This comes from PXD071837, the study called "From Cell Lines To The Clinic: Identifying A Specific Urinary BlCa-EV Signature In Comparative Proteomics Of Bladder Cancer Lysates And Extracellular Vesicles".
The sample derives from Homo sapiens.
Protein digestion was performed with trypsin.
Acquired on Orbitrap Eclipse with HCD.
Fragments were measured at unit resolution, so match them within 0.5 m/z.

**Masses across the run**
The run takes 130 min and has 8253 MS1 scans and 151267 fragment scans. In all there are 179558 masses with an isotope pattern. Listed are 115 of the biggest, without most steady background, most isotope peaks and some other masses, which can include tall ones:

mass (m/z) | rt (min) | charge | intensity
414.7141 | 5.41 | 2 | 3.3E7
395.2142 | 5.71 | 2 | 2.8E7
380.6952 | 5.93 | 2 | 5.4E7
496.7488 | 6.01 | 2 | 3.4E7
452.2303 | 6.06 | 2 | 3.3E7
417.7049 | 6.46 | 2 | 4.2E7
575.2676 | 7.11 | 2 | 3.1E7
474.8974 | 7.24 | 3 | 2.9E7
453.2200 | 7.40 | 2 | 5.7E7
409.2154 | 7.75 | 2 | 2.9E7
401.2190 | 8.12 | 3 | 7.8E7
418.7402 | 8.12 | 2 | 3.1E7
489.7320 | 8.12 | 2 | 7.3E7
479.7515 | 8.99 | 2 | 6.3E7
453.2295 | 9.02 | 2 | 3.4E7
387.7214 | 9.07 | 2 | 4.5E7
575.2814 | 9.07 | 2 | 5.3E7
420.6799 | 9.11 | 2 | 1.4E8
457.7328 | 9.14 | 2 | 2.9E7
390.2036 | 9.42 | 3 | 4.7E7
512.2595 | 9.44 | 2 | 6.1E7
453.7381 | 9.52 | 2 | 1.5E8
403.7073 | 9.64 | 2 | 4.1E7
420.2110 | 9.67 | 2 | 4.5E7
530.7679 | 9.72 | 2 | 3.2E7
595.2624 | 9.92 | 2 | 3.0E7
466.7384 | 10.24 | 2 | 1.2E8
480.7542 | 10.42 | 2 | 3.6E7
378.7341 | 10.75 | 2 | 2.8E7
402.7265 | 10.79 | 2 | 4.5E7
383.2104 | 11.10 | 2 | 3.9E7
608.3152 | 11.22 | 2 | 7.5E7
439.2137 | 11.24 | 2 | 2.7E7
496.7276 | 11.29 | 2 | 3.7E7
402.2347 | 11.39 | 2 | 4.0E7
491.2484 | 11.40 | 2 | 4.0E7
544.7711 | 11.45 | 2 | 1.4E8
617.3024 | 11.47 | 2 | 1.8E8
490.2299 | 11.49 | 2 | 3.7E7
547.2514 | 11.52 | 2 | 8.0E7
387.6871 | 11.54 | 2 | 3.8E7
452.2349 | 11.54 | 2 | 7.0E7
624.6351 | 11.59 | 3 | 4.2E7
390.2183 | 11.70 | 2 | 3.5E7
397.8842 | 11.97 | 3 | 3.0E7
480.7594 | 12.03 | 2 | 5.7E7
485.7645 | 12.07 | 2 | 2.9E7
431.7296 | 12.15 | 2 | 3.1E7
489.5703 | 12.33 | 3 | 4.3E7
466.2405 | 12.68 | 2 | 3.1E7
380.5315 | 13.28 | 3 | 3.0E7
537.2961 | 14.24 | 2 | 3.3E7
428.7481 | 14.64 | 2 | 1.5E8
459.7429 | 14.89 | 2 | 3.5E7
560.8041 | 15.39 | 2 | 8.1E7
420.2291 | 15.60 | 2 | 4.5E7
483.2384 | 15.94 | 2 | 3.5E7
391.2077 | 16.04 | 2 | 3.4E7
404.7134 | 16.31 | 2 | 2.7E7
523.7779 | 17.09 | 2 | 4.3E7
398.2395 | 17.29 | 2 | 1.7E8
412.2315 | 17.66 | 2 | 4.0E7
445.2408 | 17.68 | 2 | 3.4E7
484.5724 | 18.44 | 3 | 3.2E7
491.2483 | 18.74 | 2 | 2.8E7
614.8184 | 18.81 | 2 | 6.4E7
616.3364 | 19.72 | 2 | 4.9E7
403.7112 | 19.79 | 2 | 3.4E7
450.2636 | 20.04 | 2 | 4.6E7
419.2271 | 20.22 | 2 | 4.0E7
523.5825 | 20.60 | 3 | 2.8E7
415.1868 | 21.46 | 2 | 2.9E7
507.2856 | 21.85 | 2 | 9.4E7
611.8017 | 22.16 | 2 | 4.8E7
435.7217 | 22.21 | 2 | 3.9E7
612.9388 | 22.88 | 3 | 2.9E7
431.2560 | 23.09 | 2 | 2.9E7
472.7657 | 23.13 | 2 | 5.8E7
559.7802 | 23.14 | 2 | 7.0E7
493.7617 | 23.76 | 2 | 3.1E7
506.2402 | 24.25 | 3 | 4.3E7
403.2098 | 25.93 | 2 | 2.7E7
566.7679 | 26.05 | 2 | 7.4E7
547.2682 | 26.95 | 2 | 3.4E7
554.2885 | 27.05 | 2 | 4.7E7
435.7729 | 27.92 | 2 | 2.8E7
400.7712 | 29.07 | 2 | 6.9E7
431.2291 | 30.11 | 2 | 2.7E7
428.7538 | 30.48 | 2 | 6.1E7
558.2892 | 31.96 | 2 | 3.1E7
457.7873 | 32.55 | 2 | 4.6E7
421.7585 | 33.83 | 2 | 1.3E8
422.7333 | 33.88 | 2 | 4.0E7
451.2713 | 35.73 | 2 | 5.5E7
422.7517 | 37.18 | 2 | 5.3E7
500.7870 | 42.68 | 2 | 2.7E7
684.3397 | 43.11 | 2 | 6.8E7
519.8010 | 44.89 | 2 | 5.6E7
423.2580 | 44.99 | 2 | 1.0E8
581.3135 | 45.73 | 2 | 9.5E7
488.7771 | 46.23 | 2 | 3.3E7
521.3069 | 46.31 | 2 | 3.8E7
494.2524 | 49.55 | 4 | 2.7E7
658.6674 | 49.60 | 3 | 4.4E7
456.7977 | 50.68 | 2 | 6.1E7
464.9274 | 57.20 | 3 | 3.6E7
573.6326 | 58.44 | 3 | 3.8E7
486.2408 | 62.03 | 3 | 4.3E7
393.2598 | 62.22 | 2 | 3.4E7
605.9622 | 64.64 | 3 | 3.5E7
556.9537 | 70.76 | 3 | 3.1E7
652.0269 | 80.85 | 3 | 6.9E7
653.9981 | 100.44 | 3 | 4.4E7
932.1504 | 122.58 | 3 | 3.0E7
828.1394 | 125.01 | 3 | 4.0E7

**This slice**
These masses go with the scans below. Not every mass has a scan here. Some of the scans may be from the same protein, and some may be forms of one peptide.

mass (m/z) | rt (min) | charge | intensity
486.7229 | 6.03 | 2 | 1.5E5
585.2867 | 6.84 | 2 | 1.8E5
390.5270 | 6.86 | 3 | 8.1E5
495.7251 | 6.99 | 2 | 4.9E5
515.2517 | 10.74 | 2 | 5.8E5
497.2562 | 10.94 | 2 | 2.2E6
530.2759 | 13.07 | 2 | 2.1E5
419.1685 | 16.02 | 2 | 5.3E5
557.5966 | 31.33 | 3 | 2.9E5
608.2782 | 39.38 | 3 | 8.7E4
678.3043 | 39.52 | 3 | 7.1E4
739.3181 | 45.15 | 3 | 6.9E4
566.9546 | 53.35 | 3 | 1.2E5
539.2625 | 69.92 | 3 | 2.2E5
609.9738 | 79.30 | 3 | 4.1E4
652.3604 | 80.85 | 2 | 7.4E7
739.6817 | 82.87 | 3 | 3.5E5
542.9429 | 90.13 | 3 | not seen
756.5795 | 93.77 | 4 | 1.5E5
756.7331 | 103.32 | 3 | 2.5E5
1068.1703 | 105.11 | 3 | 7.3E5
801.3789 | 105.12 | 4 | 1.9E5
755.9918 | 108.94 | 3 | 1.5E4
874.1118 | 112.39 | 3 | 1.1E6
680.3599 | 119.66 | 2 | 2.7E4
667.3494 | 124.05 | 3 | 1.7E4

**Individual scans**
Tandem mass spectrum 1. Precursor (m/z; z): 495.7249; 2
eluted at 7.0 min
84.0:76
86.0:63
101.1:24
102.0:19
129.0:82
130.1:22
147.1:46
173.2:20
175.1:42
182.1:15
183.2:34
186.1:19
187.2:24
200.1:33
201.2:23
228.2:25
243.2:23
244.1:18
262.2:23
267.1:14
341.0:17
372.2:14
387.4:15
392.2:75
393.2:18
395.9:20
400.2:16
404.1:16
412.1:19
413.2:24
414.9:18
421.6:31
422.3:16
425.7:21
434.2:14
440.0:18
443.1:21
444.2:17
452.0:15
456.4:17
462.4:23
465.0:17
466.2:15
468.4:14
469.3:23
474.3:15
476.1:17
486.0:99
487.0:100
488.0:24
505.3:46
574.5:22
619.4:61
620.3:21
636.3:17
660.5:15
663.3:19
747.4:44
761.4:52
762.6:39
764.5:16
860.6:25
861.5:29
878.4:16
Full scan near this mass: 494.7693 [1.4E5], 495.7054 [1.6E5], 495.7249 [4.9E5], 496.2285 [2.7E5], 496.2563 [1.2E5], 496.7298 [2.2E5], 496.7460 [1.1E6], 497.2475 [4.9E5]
What each peak is:
- parent-H2O++, 487.0
- y3+, 392.2
- imm. L/I, 86.0
- y5+, 619.4
- y4+, 505.3
- y6+, 747.4
- y1+, 175.1
- b2+, 187.2
- y5+ 13C, 620.3
- b3+, 244.1
- y3+ 13C, 393.2
- b4+, 372.2
Likeliest peptide: ADGQNIGC[Carbamidomethyl]R, probability 99%
Source protein: Interleukin-13 receptor subunit alpha-2 (IL13RA2, Q14627)

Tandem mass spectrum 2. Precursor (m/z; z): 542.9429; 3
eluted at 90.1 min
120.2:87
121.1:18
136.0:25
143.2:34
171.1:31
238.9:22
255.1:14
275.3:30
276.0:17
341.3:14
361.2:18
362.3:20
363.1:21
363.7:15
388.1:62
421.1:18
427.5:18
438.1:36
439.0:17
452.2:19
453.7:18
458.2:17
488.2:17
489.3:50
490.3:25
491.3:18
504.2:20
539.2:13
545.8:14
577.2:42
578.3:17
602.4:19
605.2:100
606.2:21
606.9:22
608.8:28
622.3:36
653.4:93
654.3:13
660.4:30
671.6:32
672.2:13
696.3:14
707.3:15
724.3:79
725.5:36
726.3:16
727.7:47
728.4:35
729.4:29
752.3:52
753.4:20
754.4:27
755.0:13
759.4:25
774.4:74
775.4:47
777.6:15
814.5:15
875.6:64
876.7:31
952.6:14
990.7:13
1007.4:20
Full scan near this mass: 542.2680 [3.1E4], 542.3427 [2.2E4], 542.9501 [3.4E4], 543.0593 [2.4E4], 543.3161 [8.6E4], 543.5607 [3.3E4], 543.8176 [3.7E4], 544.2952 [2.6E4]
What each peak is:
- imm. F, 120.2
- y6+, 774.4
- y12++, 727.7
- y6+ 13C, 775.4
- y11++, 671.6
- b7++, 363.1
- y7++, 452.2
- b8++, 427.5
Likeliest peptide: DGIPKVDQFHLDDK, probability 45%; else none of these, probability 55%
Source protein: Serine/threonine-protein kinase 31 (STK31, Q9BXU1), if the peptide is right

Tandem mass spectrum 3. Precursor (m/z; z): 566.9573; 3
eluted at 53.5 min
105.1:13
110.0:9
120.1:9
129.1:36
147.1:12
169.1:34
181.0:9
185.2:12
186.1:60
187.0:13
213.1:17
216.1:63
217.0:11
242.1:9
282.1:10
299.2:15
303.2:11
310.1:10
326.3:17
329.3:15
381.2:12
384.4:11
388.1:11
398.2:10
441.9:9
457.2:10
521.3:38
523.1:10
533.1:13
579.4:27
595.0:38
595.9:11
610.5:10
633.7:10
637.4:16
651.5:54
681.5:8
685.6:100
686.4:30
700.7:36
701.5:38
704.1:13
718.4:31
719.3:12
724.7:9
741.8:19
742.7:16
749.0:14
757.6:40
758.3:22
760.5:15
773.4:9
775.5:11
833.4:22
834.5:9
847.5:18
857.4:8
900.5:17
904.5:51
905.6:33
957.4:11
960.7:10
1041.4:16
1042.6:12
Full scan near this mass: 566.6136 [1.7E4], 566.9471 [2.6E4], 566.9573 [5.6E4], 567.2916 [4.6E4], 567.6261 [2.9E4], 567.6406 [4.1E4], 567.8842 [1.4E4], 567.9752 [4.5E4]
What each peak is:
- b2+, 186.1
- y11++, 651.5
- y8+, 904.5
- y13++, 757.6
- y9++, 521.3
- y10++, 595.0
- y12++, 700.7
- b2-NH3+, 169.1
- y8+ 13C, 905.6
- y6+, 718.4
- y7+, 833.4
- y9+, 1041.4
- b3+, 299.2
- y4+, 533.1
- y9+ 13C, 1042.6
- y6+ 13C, 719.3
- b4-NH3+, 381.2
- y2+, 303.2
- b3-NH3+, 282.1
- b4+ or b7++, 398.2
- imm. F, 120.1
- imm. H, 110.0
- y7+ 13C, 834.5
Likeliest peptide: GQLVLFHADGQTEQR, probability 99%
Source protein: N-acetylglucosamine-1-phosphodiester alpha-N-acetylglucosaminidase (NAGPA, Q9UK23)

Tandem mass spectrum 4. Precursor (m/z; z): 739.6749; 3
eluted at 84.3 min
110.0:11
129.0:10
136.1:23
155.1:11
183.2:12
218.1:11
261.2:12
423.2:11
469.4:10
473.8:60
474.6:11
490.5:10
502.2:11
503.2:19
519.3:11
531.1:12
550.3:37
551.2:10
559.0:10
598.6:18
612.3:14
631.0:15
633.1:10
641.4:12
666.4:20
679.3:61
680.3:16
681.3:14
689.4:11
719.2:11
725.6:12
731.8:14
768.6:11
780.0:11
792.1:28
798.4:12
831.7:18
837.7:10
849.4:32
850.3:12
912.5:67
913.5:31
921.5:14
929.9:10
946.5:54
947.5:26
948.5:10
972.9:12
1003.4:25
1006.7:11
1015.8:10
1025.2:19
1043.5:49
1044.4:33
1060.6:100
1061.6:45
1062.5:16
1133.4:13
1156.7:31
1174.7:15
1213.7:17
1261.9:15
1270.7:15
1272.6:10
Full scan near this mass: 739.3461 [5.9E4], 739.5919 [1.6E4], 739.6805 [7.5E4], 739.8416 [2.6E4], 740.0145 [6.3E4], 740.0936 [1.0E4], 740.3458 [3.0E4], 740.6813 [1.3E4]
What each peak is: none
Likeliest peptide: unknown

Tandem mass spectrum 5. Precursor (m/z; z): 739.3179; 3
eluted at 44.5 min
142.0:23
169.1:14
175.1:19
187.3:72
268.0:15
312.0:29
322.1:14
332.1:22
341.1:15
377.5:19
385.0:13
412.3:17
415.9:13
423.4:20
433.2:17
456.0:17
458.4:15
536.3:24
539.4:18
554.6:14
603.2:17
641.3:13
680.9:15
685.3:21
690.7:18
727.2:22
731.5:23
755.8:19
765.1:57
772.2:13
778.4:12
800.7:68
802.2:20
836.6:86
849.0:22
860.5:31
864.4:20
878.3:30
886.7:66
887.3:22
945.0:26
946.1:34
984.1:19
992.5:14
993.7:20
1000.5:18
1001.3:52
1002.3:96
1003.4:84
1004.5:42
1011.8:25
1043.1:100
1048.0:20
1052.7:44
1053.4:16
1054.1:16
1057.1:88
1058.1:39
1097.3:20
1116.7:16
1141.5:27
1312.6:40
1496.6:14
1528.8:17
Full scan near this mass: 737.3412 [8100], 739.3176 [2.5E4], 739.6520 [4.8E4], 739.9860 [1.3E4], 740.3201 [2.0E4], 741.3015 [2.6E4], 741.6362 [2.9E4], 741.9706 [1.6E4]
What each peak is:
- y20-H2O++, 1043.1
- a2+, 187.3
- y15++, 800.7
- y17++, 886.7
- y14++, 765.1
- y19++, 1001.3
- y12+, 1312.6
- y8+, 946.1
- y5+, 685.3
- y1+, 175.1
- y14-H2O++, 755.8
- y14+, 1528.8
- y3-H2O+, 433.2
- y2+, 322.1
- y19-H2O++, 992.5
- y6+, 772.2
Likeliest peptide: LTDDTAAESGDHGSSSFSEFR, probability 99%
Source protein: E3 ubiquitin-protein ligase RNFT1 (RNFT1, Q5M7Z0)

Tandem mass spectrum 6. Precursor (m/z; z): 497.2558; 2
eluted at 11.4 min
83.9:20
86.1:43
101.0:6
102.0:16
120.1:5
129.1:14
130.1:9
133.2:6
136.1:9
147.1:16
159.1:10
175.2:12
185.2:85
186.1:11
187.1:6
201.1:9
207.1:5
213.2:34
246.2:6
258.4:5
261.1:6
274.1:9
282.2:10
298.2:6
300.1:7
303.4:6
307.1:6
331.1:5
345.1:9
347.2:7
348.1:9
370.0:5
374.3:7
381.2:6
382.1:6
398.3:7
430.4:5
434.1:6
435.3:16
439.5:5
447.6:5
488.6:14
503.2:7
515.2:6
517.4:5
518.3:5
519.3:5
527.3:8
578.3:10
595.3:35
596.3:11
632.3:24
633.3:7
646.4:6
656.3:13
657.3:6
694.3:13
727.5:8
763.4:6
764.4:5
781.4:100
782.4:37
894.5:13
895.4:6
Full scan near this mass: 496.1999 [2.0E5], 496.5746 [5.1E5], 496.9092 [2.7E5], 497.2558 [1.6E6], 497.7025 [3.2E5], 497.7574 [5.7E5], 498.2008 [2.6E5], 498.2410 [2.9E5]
What each peak is:
- y7+, 781.4
- a2+, 185.2
- imm. L/I, 86.1
- y7+ 13C, 782.4
- y5+, 595.3
- b2+, 213.2
- y1+, 147.1
- y4+, 435.3
- parent-H2O++, 488.6
- y1-H2O+, 129.1
- y8+, 894.5
- y6+, 694.3
- y5+ 13C, 596.3
- y5-NH3+, 578.3
- b3-H2O+, 282.2
- y3+, 348.1
- b3+, 300.1
- y2+, 261.1
- b4-H2O+, 381.2
- y7-H2O+, 763.4
- y5++, 298.2
- y8+ 13C, 895.4
- b6+, 646.4
- y3-NH3+, 331.1
Likeliest peptide: VLSVC[Carbamidomethyl]SSNK, probability 99%
Source protein: Catenin beta-1 (CTNNB1, P35222)

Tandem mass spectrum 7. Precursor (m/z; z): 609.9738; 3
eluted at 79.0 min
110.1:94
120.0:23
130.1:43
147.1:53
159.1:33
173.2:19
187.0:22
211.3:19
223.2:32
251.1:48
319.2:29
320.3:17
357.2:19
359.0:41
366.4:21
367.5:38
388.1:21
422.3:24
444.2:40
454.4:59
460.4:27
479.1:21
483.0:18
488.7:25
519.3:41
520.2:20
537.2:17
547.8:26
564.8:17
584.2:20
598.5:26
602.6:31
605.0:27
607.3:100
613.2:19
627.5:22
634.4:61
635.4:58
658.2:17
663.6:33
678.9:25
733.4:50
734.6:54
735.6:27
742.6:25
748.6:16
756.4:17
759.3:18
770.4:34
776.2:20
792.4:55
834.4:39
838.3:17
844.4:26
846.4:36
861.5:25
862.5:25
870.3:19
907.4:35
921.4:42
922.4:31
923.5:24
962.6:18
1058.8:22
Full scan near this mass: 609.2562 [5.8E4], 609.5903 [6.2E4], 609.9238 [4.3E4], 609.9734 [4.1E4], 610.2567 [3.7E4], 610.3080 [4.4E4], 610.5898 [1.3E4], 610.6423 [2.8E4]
What each peak is:
- b5+, 607.3
- imm. H, 110.1
- b7++, 454.4
- y1+, 147.1
- b2+, 251.1
- y9+, 921.4
- y8+, 834.4
- y15++, 846.4
- b7+, 907.4
- b6+, 770.4
- b11++, 663.6
- y3++, 159.1
- a2+, 223.2
- y9+ 13C, 922.4
- b8-H2O++ or y13+++, 488.7
- b13++, 756.4
Likeliest peptide: HLNLEYHSSMIADAVK, probability 90%
Source protein: Isocitrate dehydrogenase [NAD] subunit beta, mitochondrial (IDH3B, O43837)

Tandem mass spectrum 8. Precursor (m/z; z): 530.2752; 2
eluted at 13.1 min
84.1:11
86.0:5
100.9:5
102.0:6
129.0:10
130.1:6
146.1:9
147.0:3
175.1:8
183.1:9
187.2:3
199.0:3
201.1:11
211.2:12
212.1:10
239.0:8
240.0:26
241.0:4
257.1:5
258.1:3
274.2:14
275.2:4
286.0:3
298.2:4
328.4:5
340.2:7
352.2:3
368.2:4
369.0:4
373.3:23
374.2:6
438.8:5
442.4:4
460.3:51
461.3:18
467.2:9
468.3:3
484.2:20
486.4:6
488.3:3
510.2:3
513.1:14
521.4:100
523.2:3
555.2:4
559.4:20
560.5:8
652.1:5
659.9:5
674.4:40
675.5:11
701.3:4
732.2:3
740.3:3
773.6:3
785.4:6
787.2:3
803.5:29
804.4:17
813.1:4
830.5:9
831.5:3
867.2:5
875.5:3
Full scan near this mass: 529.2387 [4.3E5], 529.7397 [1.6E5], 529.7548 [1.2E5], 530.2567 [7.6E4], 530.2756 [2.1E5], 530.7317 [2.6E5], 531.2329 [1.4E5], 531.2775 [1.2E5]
What each peak is:
- parent-H2O++, 521.4
- y4+, 460.3
- y6+, 674.4
- y7+, 803.5
- b2-NH3+, 240.0
- y3+, 373.3
- y5+, 559.4
- b4-NH3+, 484.2
- y4+ 13C, 461.3
- y7+ 13C, 804.4
- y2+, 274.2
- y6+ 13C, 675.5
- b2-H2O+, 239.0
- y1+, 175.1
- y5+ 13C, 560.5
- y7-H2O+, 785.4
- y3+ 13C, 374.2
- y4-H2O+, 442.4
- b3-H2O+, 368.2
Likeliest peptide: QQEDVSVVR, probability 99%
Source protein: Bridge-like lipid transfer protein family member 2 (BLTP2, Q14667)

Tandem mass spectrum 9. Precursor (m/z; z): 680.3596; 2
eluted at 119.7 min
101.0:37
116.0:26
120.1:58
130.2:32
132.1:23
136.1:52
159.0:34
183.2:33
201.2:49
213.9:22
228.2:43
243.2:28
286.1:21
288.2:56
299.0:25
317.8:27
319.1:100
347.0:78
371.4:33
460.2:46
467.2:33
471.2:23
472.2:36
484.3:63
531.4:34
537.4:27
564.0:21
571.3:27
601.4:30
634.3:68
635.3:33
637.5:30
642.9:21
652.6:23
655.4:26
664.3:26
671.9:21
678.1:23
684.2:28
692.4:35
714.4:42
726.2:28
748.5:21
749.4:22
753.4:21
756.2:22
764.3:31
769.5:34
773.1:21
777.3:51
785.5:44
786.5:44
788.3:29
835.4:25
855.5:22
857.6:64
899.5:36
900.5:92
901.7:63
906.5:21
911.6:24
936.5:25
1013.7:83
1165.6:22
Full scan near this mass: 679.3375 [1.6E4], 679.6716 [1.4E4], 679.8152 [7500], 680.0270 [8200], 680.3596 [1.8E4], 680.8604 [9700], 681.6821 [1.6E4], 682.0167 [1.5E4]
What each peak is:
- a2+, 319.1
- y8+, 900.5
- y9+, 1013.7
- b2+, 347.0
- y8+ 13C, 901.7
- y2+, 288.2
- b3+, 460.2
- y7+, 785.5
- y6+, 714.4
- y4+, 472.2
- imm. W, 159.0
- y5+, 601.4
Likeliest peptide: C[Carbamidomethyl]WLDALELALR, probability 99%
Source protein: Oxysterol-binding protein-related protein 5 (OSBPL5, Q9H0X9)

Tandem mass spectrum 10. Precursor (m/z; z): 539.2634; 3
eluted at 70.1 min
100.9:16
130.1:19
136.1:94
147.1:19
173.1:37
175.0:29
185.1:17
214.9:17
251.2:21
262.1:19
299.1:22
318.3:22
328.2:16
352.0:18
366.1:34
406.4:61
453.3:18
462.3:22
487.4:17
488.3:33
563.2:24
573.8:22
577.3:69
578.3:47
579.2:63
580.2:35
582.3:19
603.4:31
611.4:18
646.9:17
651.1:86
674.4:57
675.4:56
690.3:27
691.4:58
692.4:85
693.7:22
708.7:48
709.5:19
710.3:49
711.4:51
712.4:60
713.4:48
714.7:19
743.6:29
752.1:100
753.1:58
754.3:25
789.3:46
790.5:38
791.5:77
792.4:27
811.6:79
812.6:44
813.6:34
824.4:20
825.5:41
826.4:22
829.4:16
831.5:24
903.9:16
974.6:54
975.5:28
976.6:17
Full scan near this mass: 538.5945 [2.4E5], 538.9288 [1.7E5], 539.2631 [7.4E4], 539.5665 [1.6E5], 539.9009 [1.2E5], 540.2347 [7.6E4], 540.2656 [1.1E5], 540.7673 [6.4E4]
What each peak is:
- y12++, 752.1
- imm. Y, 136.1
- y10++, 651.1
- y7+, 811.6
- y7++, 406.4
- y6+, 674.4
- y8+, 974.6
- y11++, 708.7
- y7+ 13C, 812.6
- a2+, 173.1
- y5+, 603.4
- y1+, 175.0
- y8+ 13C, 975.5
- y2+, 262.1
Likeliest peptide: LSDYYYHADLLSR, probability 99%
Source protein: Oxysterol-binding protein-related protein 5 (OSBPL5, Q9H0X9)

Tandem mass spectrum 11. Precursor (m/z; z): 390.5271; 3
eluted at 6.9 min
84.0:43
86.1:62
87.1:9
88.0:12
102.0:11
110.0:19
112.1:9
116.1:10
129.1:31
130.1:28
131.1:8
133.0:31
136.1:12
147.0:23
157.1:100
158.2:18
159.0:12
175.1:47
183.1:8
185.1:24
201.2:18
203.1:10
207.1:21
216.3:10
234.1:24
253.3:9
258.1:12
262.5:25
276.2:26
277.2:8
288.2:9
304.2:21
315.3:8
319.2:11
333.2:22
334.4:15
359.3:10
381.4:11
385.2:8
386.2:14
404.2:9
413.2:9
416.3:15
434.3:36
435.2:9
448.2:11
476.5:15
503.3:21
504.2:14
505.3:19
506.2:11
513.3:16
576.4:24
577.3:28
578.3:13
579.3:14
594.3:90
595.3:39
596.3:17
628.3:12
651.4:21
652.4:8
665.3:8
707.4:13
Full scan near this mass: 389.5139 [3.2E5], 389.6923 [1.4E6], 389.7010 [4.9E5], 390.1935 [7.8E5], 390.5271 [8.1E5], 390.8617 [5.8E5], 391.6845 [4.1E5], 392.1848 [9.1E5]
What each peak is:
- b5+, 594.3
- b5+ 13C, 595.3
- y1-H2O+, 129.1
- y2+, 276.2
- y5+, 576.4
- b6++ or y8+++, 333.2
- y4+, 505.3
- y2-H2O+, 258.1
- y3+, 404.2
- b6+, 665.3
Likeliest peptide: GDQHRATQEK, probability 99%
Source protein: Oxysterol-binding protein-related protein 5 (OSBPL5, Q9H0X9)

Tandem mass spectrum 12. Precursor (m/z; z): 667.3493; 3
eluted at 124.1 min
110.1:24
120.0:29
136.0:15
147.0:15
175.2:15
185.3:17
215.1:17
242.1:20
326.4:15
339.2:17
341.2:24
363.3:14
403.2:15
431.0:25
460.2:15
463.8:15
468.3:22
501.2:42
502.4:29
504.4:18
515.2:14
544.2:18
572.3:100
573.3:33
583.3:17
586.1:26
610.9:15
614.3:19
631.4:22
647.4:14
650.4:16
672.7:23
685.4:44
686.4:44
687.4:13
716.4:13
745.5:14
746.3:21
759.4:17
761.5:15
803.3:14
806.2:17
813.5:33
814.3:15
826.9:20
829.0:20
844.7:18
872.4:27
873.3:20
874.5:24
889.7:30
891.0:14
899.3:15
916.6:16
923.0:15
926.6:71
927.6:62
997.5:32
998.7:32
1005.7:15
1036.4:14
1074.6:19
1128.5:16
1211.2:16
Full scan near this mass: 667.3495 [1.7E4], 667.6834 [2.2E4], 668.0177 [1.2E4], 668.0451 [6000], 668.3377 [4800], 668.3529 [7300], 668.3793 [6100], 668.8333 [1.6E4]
What each peak is:
- y4+, 572.3
- y7+, 926.6
- y5+, 685.4
- y3+, 501.2
- y4+ 13C, 573.3
- y6+, 813.5
- y8+, 997.5
- imm. F, 120.0
- b8+, 872.4
- b6+, 631.4
- b10+, 1074.6
- y12++, 759.4
- y9+, 1128.5
- imm. Y, 136.0
- y1+, 175.2
- y7++, 463.8
- y6+ 13C, 814.3
- a7+, 716.4
Likeliest peptide: LSPDAFIQMALQLAYYR, probability 99%
Source protein: Carnitine O-acetyltransferase (CRAT, P43155)

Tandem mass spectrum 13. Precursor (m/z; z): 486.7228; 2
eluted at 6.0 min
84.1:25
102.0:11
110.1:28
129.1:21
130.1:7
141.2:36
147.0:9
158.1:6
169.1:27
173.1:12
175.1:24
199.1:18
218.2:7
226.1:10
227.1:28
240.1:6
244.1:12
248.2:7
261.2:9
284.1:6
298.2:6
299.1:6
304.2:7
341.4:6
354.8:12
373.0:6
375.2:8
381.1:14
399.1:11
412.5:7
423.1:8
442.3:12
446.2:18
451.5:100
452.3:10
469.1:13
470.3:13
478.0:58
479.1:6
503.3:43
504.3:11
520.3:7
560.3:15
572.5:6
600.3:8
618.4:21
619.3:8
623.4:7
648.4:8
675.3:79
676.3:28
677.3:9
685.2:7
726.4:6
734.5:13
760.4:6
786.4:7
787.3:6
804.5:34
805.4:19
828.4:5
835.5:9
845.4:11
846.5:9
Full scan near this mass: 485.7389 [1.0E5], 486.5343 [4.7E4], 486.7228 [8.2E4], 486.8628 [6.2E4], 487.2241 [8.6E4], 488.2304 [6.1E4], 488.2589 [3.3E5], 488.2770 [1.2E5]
What each peak is:
- y9++, 451.5
- y7+, 675.3
- parent-H2O++, 478.0
- y5+, 503.3
- a2+, 141.2
- y8+, 804.5
- y7+ 13C, 676.3
- b2+, 169.1
- y1+, 175.1
- y6+, 618.4
- y8+ 13C, 805.4
- y4+, 446.2
- y5+ 13C, 504.3
- y3+, 375.2
- y6-H2O+, 600.3
- y6+ 13C, 619.3
- y2+, 304.2
- y8-H2O+, 786.4
- y1-NH3+, 158.1
- b3+, 298.2
Likeliest peptide: APEGN[Deamidated]GAAER, probability 99%
Source protein: 2-oxoglutarate and iron-dependent oxygenase domain-containing protein 3 (OGFOD3, Q6PK18)

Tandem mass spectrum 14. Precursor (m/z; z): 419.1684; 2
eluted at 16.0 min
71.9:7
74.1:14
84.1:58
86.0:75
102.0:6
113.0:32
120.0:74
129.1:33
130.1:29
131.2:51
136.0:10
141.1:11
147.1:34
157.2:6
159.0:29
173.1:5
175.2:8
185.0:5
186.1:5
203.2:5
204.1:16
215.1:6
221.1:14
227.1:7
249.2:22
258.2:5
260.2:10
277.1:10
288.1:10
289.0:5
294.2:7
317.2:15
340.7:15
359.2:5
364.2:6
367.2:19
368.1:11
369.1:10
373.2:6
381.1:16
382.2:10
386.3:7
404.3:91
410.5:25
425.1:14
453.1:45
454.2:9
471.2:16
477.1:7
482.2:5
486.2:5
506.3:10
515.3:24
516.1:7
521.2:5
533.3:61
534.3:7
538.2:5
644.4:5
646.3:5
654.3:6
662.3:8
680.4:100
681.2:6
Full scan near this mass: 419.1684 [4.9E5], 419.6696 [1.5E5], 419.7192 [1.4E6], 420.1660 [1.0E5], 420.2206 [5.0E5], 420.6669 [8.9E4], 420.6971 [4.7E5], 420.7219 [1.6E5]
What each peak is: none
Likeliest peptide: no peptide assigned

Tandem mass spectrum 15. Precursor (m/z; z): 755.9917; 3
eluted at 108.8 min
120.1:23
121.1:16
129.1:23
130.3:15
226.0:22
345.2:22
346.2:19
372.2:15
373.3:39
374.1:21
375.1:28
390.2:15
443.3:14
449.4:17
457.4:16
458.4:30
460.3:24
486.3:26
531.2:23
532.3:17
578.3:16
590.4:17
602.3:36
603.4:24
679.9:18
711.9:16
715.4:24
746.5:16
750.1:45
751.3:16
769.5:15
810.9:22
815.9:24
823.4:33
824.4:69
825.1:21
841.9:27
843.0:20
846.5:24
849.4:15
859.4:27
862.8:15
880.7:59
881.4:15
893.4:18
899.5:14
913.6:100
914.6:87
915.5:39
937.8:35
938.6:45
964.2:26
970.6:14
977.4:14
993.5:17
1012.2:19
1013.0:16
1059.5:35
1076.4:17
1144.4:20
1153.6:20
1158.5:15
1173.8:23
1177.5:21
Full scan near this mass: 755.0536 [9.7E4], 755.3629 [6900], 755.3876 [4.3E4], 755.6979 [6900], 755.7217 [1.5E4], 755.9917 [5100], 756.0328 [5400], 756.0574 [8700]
What each peak is:
- b14++, 880.7
- b15++, 938.6
- y3-H2O+, 373.3
- b13++, 823.4
- b4-H2O+, 486.3
- y1-H2O+, 129.1
- imm. F, 120.1
- y7++, 449.4
- b3-NH3+, 372.2
- b7+, 849.4
- y9+, 1158.5
- b8+, 977.4
Likeliest peptide: KMEDLTMQMFNM[Oxidation]EDDMLK, probability 45%; else KMEDLTMQM[Oxidation]FNMEDDMLK, probability 35%; else KMEDLTM[Oxidation]QMFNMEDDMLK, probability 10%
The fragments leave the site open.
Source protein: Isoform 4 of Inhibitor of nuclear factor kappa-B kinase-interacting protein (IKBIP, Q70UQ0-4)

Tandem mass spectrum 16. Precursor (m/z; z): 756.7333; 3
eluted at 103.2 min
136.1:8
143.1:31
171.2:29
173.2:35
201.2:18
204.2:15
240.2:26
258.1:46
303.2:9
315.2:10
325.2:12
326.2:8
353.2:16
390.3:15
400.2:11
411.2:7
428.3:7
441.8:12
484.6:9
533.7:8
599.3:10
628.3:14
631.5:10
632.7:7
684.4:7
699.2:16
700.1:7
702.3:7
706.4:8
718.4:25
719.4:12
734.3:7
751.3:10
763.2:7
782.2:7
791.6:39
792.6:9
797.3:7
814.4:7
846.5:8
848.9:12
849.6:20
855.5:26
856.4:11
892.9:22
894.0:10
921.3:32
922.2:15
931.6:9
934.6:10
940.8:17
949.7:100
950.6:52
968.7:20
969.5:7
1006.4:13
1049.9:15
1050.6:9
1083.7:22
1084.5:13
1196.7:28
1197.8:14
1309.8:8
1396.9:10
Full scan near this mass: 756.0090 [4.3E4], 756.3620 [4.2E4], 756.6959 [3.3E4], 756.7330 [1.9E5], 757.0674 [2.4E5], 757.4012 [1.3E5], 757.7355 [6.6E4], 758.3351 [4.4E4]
What each peak is:
- y21++, 949.7
- b3+, 258.1
- y17++, 791.6
- y20++, 921.3
- a2+, 143.1
- b2+, 171.2
- y12+, 1196.7
- b3-H2O+, 240.2
- y9+, 855.5
- y8+, 718.4
- y19++, 892.9
- y11+, 1083.7
- y10+, 968.7
- y14++, 699.2
- b4-H2O+, 353.2
- y23++, 1049.9
- y2+, 204.2
- y4+, 390.3
- y12+ 13C, 1197.8
- y11+ 13C, 1084.5
- y22++, 1006.4
- y8+ 13C, 719.4
- y18++, 848.9
- y9+ 13C, 856.4
- y7+, 631.5
- y14+, 1396.9
- y12++, 599.3
- y3+, 303.2
- y13+, 1309.8
- y15++, 734.3
- y10+ 13C, 969.5
- b5-NH3+, 411.2
- y16++, 763.2
- b5+, 428.3
Likeliest peptide: GLSLGGSDGGASILDLHSGALSVGK, probability 99%
Source protein: 2-oxoglutarate and iron-dependent oxygenase domain-containing protein 3 (OGFOD3, Q6PK18)

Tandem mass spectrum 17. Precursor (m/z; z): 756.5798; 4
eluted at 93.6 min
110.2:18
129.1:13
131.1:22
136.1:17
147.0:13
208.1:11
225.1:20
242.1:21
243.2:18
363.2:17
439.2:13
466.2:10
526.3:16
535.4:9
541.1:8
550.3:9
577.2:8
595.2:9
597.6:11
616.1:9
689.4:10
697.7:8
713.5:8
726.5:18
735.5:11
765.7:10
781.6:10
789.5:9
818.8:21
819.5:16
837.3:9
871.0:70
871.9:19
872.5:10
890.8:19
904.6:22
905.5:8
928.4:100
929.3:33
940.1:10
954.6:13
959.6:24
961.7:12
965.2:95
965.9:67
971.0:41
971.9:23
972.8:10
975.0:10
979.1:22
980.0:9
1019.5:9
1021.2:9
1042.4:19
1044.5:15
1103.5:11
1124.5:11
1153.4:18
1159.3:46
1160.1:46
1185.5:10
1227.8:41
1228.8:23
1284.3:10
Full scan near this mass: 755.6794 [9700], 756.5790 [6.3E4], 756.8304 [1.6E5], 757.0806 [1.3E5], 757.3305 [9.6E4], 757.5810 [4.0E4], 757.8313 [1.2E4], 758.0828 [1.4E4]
What each peak is: none
Likeliest peptide: no peptide assigned

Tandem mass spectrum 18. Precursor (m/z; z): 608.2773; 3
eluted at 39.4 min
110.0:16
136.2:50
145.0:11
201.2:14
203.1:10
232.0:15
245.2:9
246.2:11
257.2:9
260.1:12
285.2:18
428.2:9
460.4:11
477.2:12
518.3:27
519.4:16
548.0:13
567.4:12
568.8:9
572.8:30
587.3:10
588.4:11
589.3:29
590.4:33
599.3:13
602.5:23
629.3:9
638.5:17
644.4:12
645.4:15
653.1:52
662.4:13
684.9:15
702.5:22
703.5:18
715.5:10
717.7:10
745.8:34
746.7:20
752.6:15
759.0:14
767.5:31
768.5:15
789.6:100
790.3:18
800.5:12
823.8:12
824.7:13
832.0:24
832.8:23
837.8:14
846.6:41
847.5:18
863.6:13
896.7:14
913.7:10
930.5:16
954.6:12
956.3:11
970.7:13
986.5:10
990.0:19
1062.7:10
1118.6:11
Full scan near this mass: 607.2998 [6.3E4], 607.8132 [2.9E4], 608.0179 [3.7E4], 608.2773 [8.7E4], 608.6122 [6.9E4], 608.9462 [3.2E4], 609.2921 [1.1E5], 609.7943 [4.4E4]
What each peak is:
- y14++, 789.6
- y11++, 653.1
- y15++, 846.6
- y13++, 745.8
- y10++, 572.8
- parent-H2O+++, 602.5
- y5+, 662.4
- b15++, 824.7
- b2+, 246.2
- y3+, 460.4
- y12++, 717.7
Likeliest peptide: MNSGEC[Carbamidomethyl]LGNVVSDERR, probability 99%
Source protein: N-acetylglucosamine-1-phosphodiester alpha-N-acetylglucosaminidase (NAGPA, Q9UK23)

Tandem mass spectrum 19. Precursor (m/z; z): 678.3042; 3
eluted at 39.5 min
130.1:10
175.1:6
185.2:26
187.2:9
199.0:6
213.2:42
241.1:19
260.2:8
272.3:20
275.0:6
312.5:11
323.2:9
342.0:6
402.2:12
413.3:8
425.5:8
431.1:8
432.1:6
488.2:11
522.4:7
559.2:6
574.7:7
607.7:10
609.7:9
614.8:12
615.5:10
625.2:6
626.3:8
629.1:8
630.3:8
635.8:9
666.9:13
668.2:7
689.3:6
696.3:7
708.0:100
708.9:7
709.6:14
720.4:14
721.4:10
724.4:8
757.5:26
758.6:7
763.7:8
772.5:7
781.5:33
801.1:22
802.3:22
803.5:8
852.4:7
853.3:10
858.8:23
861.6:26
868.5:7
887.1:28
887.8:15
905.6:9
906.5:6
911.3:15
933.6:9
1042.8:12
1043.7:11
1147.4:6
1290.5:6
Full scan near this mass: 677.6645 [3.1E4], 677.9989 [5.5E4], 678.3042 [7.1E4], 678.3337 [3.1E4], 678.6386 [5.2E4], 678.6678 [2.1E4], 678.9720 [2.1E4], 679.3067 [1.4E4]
What each peak is:
- b2+, 213.2
- y16++, 781.5
- y17++, 861.6
- a2+, 185.2
- y2+, 272.3
- y18++, 911.3
- y13++, 666.9
- y4+, 488.2
- y18+++, 607.7
- y11++, 609.7
- y14++, 724.4
- y6+, 772.5
- y17-H2O++, 852.4
- b10-H2O+, 868.5
- y10+, 1147.4
- y5+, 625.2
- y1+, 175.1
Likeliest peptide: VLVC[Carbamidomethyl]GGN[Deamidated]GGAGASC[Carbamidomethyl]FHSEPR, probability 95%
Source protein: Mitochondrial ribosome-associated GTPase 2 (MTG2, Q9H4K7)

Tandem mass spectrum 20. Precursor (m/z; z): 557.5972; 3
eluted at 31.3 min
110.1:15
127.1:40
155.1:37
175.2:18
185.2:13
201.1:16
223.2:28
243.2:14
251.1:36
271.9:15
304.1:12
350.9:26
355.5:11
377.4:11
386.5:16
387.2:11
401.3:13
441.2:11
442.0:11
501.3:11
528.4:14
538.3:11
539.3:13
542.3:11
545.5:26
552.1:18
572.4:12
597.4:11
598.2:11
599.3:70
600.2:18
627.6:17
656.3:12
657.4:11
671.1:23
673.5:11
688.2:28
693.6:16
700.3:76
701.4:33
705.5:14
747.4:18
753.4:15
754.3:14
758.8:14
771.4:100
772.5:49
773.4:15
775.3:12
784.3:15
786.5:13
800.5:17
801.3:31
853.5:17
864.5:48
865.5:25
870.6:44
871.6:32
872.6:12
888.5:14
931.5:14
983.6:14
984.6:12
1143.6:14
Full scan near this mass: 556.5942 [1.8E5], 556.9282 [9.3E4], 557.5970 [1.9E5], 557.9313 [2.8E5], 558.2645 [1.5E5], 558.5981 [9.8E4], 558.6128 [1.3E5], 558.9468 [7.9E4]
What each peak is:
- y7+, 771.4
- y6+, 700.3
- y5+, 599.3
- y7+ 13C, 772.5
- y8+, 870.6
- a2+, 127.1
- b2+, 155.1
- y6+ 13C, 701.4
- b7+, 801.3
- b6+, 688.2
- y6++, 350.9
- y5+ 13C, 600.2
- y1+, 175.2
- y8-NH3+, 853.5
- y7++, 386.5
- y12++, 693.6
- y4++, 271.9
- imm. H, 110.1
- y13++, 758.8
- y10+, 1143.6
- y9+, 983.6
- b7++, 401.3
- y10++, 572.4
- y2+, 304.1
- y3+, 441.2
- y4+, 542.3
Likeliest peptide: GPMNQC[Carbamidomethyl]LVATGTHER, probability 99%
Source protein: Isoform 2 of Urokinase plasminogen activator surface receptor (PLAUR, Q03405-2)

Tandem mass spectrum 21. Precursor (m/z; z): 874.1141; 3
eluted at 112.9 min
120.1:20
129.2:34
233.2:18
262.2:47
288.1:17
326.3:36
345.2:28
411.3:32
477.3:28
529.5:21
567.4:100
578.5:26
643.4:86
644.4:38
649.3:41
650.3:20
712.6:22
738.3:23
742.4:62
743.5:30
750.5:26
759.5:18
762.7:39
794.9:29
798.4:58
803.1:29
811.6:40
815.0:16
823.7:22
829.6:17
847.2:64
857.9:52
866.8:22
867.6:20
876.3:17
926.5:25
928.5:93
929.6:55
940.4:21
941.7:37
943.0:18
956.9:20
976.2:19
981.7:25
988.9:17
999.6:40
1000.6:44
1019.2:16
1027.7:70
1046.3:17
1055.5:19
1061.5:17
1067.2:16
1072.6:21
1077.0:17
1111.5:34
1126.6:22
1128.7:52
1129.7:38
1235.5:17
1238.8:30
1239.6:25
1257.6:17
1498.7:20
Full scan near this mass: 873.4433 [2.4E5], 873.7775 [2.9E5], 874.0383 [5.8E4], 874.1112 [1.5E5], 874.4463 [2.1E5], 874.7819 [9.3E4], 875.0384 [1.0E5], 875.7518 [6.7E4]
What each peak is:
- b5+, 567.4
- y8+, 928.5
- y6+, 643.4
- y18++, 1027.7
- b15++, 847.2
- y7+, 742.4
- y8+ 13C, 929.6
- y10+, 1128.7
- b14++, 811.6
- y9+, 999.6
- y6+ 13C, 644.4
- y10+ 13C, 1129.7
- y7+ 13C, 743.5
- y3+, 345.2
- y9-H2O+, 981.7
- b13-NH3++ or b13-H2O++, 738.3
- b16++, 940.4
- y19++, 1077.0
- b11+, 1235.5
Likeliest peptide: KLPEVPPSEEEEQEAWVNALLGR, probability 90%
Source protein: Testis-expressed protein 2 (TEX2, Q8IWB9)

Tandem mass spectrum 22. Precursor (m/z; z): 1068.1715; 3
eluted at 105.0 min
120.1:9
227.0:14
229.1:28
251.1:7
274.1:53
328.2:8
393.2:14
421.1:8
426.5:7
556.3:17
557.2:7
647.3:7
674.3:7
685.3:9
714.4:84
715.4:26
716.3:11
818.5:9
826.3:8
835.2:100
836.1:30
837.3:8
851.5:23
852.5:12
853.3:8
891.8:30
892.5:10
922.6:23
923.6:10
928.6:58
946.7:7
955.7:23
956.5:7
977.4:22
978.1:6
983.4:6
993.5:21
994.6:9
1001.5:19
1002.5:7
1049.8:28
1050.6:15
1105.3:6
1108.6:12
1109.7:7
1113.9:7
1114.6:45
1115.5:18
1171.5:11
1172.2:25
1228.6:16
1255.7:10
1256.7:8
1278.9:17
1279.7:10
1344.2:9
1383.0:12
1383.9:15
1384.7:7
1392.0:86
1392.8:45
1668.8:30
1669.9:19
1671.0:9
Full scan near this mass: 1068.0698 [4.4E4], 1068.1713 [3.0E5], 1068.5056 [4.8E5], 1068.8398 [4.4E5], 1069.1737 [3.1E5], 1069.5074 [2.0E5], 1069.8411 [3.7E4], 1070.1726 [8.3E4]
What each peak is:
- y15++, 835.2
- y25++, 1392.0
- y6+, 714.4
- y25+++, 928.6
- b3+, 274.1
- y16++, 891.8
- y15+, 1668.8
- y19++, 1049.8
- y6+ 13C, 715.4
- y7+, 851.5
- y17++, 955.7
- y8+, 922.6
- y26+++, 977.4
- y9+, 993.5
- y15+ 13C, 1669.9
- y23++, 1278.9
- y22++, 1228.6
- a4+, 393.2
- y10+, 1108.6
- y7+ 13C, 852.5
- y21++, 1171.5
- y11+, 1255.7
- y8+ 13C, 923.6
- imm. F, 120.1
- b25++, 1344.2
- y9+ 13C, 994.6
- y11+ 13C, 1256.7
- y10+ 13C, 1109.7
- y17-H2O++, 946.7
- y7++, 426.5
- y20++, 1113.9
- b6+, 647.3
Likeliest peptide: AAMFPETLDEGMQIPSTQFDAAHPTNVQR, probability 99%
Source protein: Catenin beta-1 (CTNNB1, P35222)

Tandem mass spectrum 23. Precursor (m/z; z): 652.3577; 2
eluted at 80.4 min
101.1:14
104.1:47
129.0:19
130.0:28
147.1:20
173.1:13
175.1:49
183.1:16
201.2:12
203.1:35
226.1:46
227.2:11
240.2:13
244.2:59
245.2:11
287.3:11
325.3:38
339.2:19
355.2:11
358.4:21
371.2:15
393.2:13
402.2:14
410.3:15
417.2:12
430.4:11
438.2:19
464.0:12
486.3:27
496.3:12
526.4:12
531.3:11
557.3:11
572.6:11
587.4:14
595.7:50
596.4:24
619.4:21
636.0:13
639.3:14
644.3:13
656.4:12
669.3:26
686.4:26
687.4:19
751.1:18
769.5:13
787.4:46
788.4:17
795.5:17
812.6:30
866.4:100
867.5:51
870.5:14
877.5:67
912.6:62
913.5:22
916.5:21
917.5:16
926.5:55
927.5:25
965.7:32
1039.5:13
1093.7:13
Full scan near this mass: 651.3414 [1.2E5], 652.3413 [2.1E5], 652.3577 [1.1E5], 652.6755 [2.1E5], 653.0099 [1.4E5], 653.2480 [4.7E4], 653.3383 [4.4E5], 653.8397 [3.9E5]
What each peak is:
- y7+, 866.4
- y7+ 13C, 867.5
- y10++, 595.7
- y8+, 965.7
- y1-NH3+, 130.0
- y1+, 147.1
- b4+, 438.2
- b3+, 339.2
- y1-H2O+, 129.0
- a2+, 183.1
- a4+, 410.3
- y5-NH3+, 639.3
- y6+, 769.5
- y9+, 1093.7
- y5+, 656.4
- y4+, 496.3
Likeliest peptide: IPQVPLC[Carbamidomethyl]VSYK, probability 99%
Source protein: Bridge-like lipid transfer protein family member 2 (BLTP2, Q14667)

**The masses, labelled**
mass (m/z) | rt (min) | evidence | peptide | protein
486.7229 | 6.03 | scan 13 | APEGN[Deamidated]GAAER | OGFOD3
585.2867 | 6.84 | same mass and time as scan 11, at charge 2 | GDQHRATQEK | OSBPL5
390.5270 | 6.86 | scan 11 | GDQHRATQEK | OSBPL5
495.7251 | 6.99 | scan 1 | ADGQNIGC[Carbamidomethyl]R | IL13RA2
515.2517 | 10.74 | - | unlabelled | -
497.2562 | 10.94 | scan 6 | VLSVC[Carbamidomethyl]SSNK | CTNNB1
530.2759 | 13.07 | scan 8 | QQEDVSVVR | BLTP2
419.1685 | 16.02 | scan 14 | unlabelled | -
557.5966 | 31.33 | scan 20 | GPMNQC[Carbamidomethyl]LVATGTHER | PLAUR
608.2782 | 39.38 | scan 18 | MNSGEC[Carbamidomethyl]LGNVVSDERR | NAGPA
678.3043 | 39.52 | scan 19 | VLVC[Carbamidomethyl]GGN[Deamidated]GGAGASC[Carbamidomethyl]FHSEPR | MTG2
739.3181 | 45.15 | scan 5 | LTDDTAAESGDHGSSSFSEFR | RNFT1
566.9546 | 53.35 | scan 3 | GQLVLFHADGQTEQR | NAGPA
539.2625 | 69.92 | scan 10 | LSDYYYHADLLSR | OSBPL5
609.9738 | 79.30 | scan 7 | HLNLEYHSSMIADAVK | IDH3B
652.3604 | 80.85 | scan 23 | IPQVPLC[Carbamidomethyl]VSYK | BLTP2
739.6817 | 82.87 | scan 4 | unlabelled | -
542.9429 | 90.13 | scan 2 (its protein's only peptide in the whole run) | DGIPKVDQFHLDDK (only a guess) | STK31, if the peptide is right (rests on one peptide)
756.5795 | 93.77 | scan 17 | unlabelled | -
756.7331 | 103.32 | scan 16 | GLSLGGSDGGASILDLHSGALSVGK | OGFOD3
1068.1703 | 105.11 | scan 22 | AAMFPETLDEGMQIPSTQFDAAHPTNVQR | CTNNB1
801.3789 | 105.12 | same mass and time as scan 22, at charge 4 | AAMFPETLDEGMQIPSTQFDAAHPTNVQR | CTNNB1
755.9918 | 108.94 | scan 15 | KMEDLTMQMFNM[Oxidation]EDDMLK (site uncertain) | IKBIP
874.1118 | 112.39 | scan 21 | KLPEVPPSEEEEQEAWVNALLGR | TEX2
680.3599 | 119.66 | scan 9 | C[Carbamidomethyl]WLDALELALR | OSBPL5
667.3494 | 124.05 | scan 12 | LSPDAFIQMALQLAYYR | CRAT

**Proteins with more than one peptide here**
- Scans 3 and 18: 2 peptides of N-acetylglucosamine-1-phosphodiester alpha-N-acetylglucosaminidase (NAGPA, Q9UK23). These scans cover residues 143-158 and 249-263 of its 515 residues.
- Scans 6 and 22: 2 peptides of Catenin beta-1 (CTNNB1, P35222). These scans cover residues 96-124 and 346-354 of its 781 residues.
- Scans 8 and 23: 2 peptides of Bridge-like lipid transfer protein family member 2 (BLTP2, Q14667). These scans cover residues 1899-1907 and 2120-2130 of its 2235 residues.
- Scans 9, 10 and 11: 3 peptides of Oxysterol-binding protein-related protein 5 (OSBPL5, Q9H0X9). These scans cover residues 233-243, 403-415 and 661-670 of its 879 residues.
- Scans 13 and 16: 2 peptides of 2-oxoglutarate and iron-dependent oxygenase domain-containing protein 3 (OGFOD3, Q6PK18). These scans cover residues 11-20 and 132-156 of its 319 residues.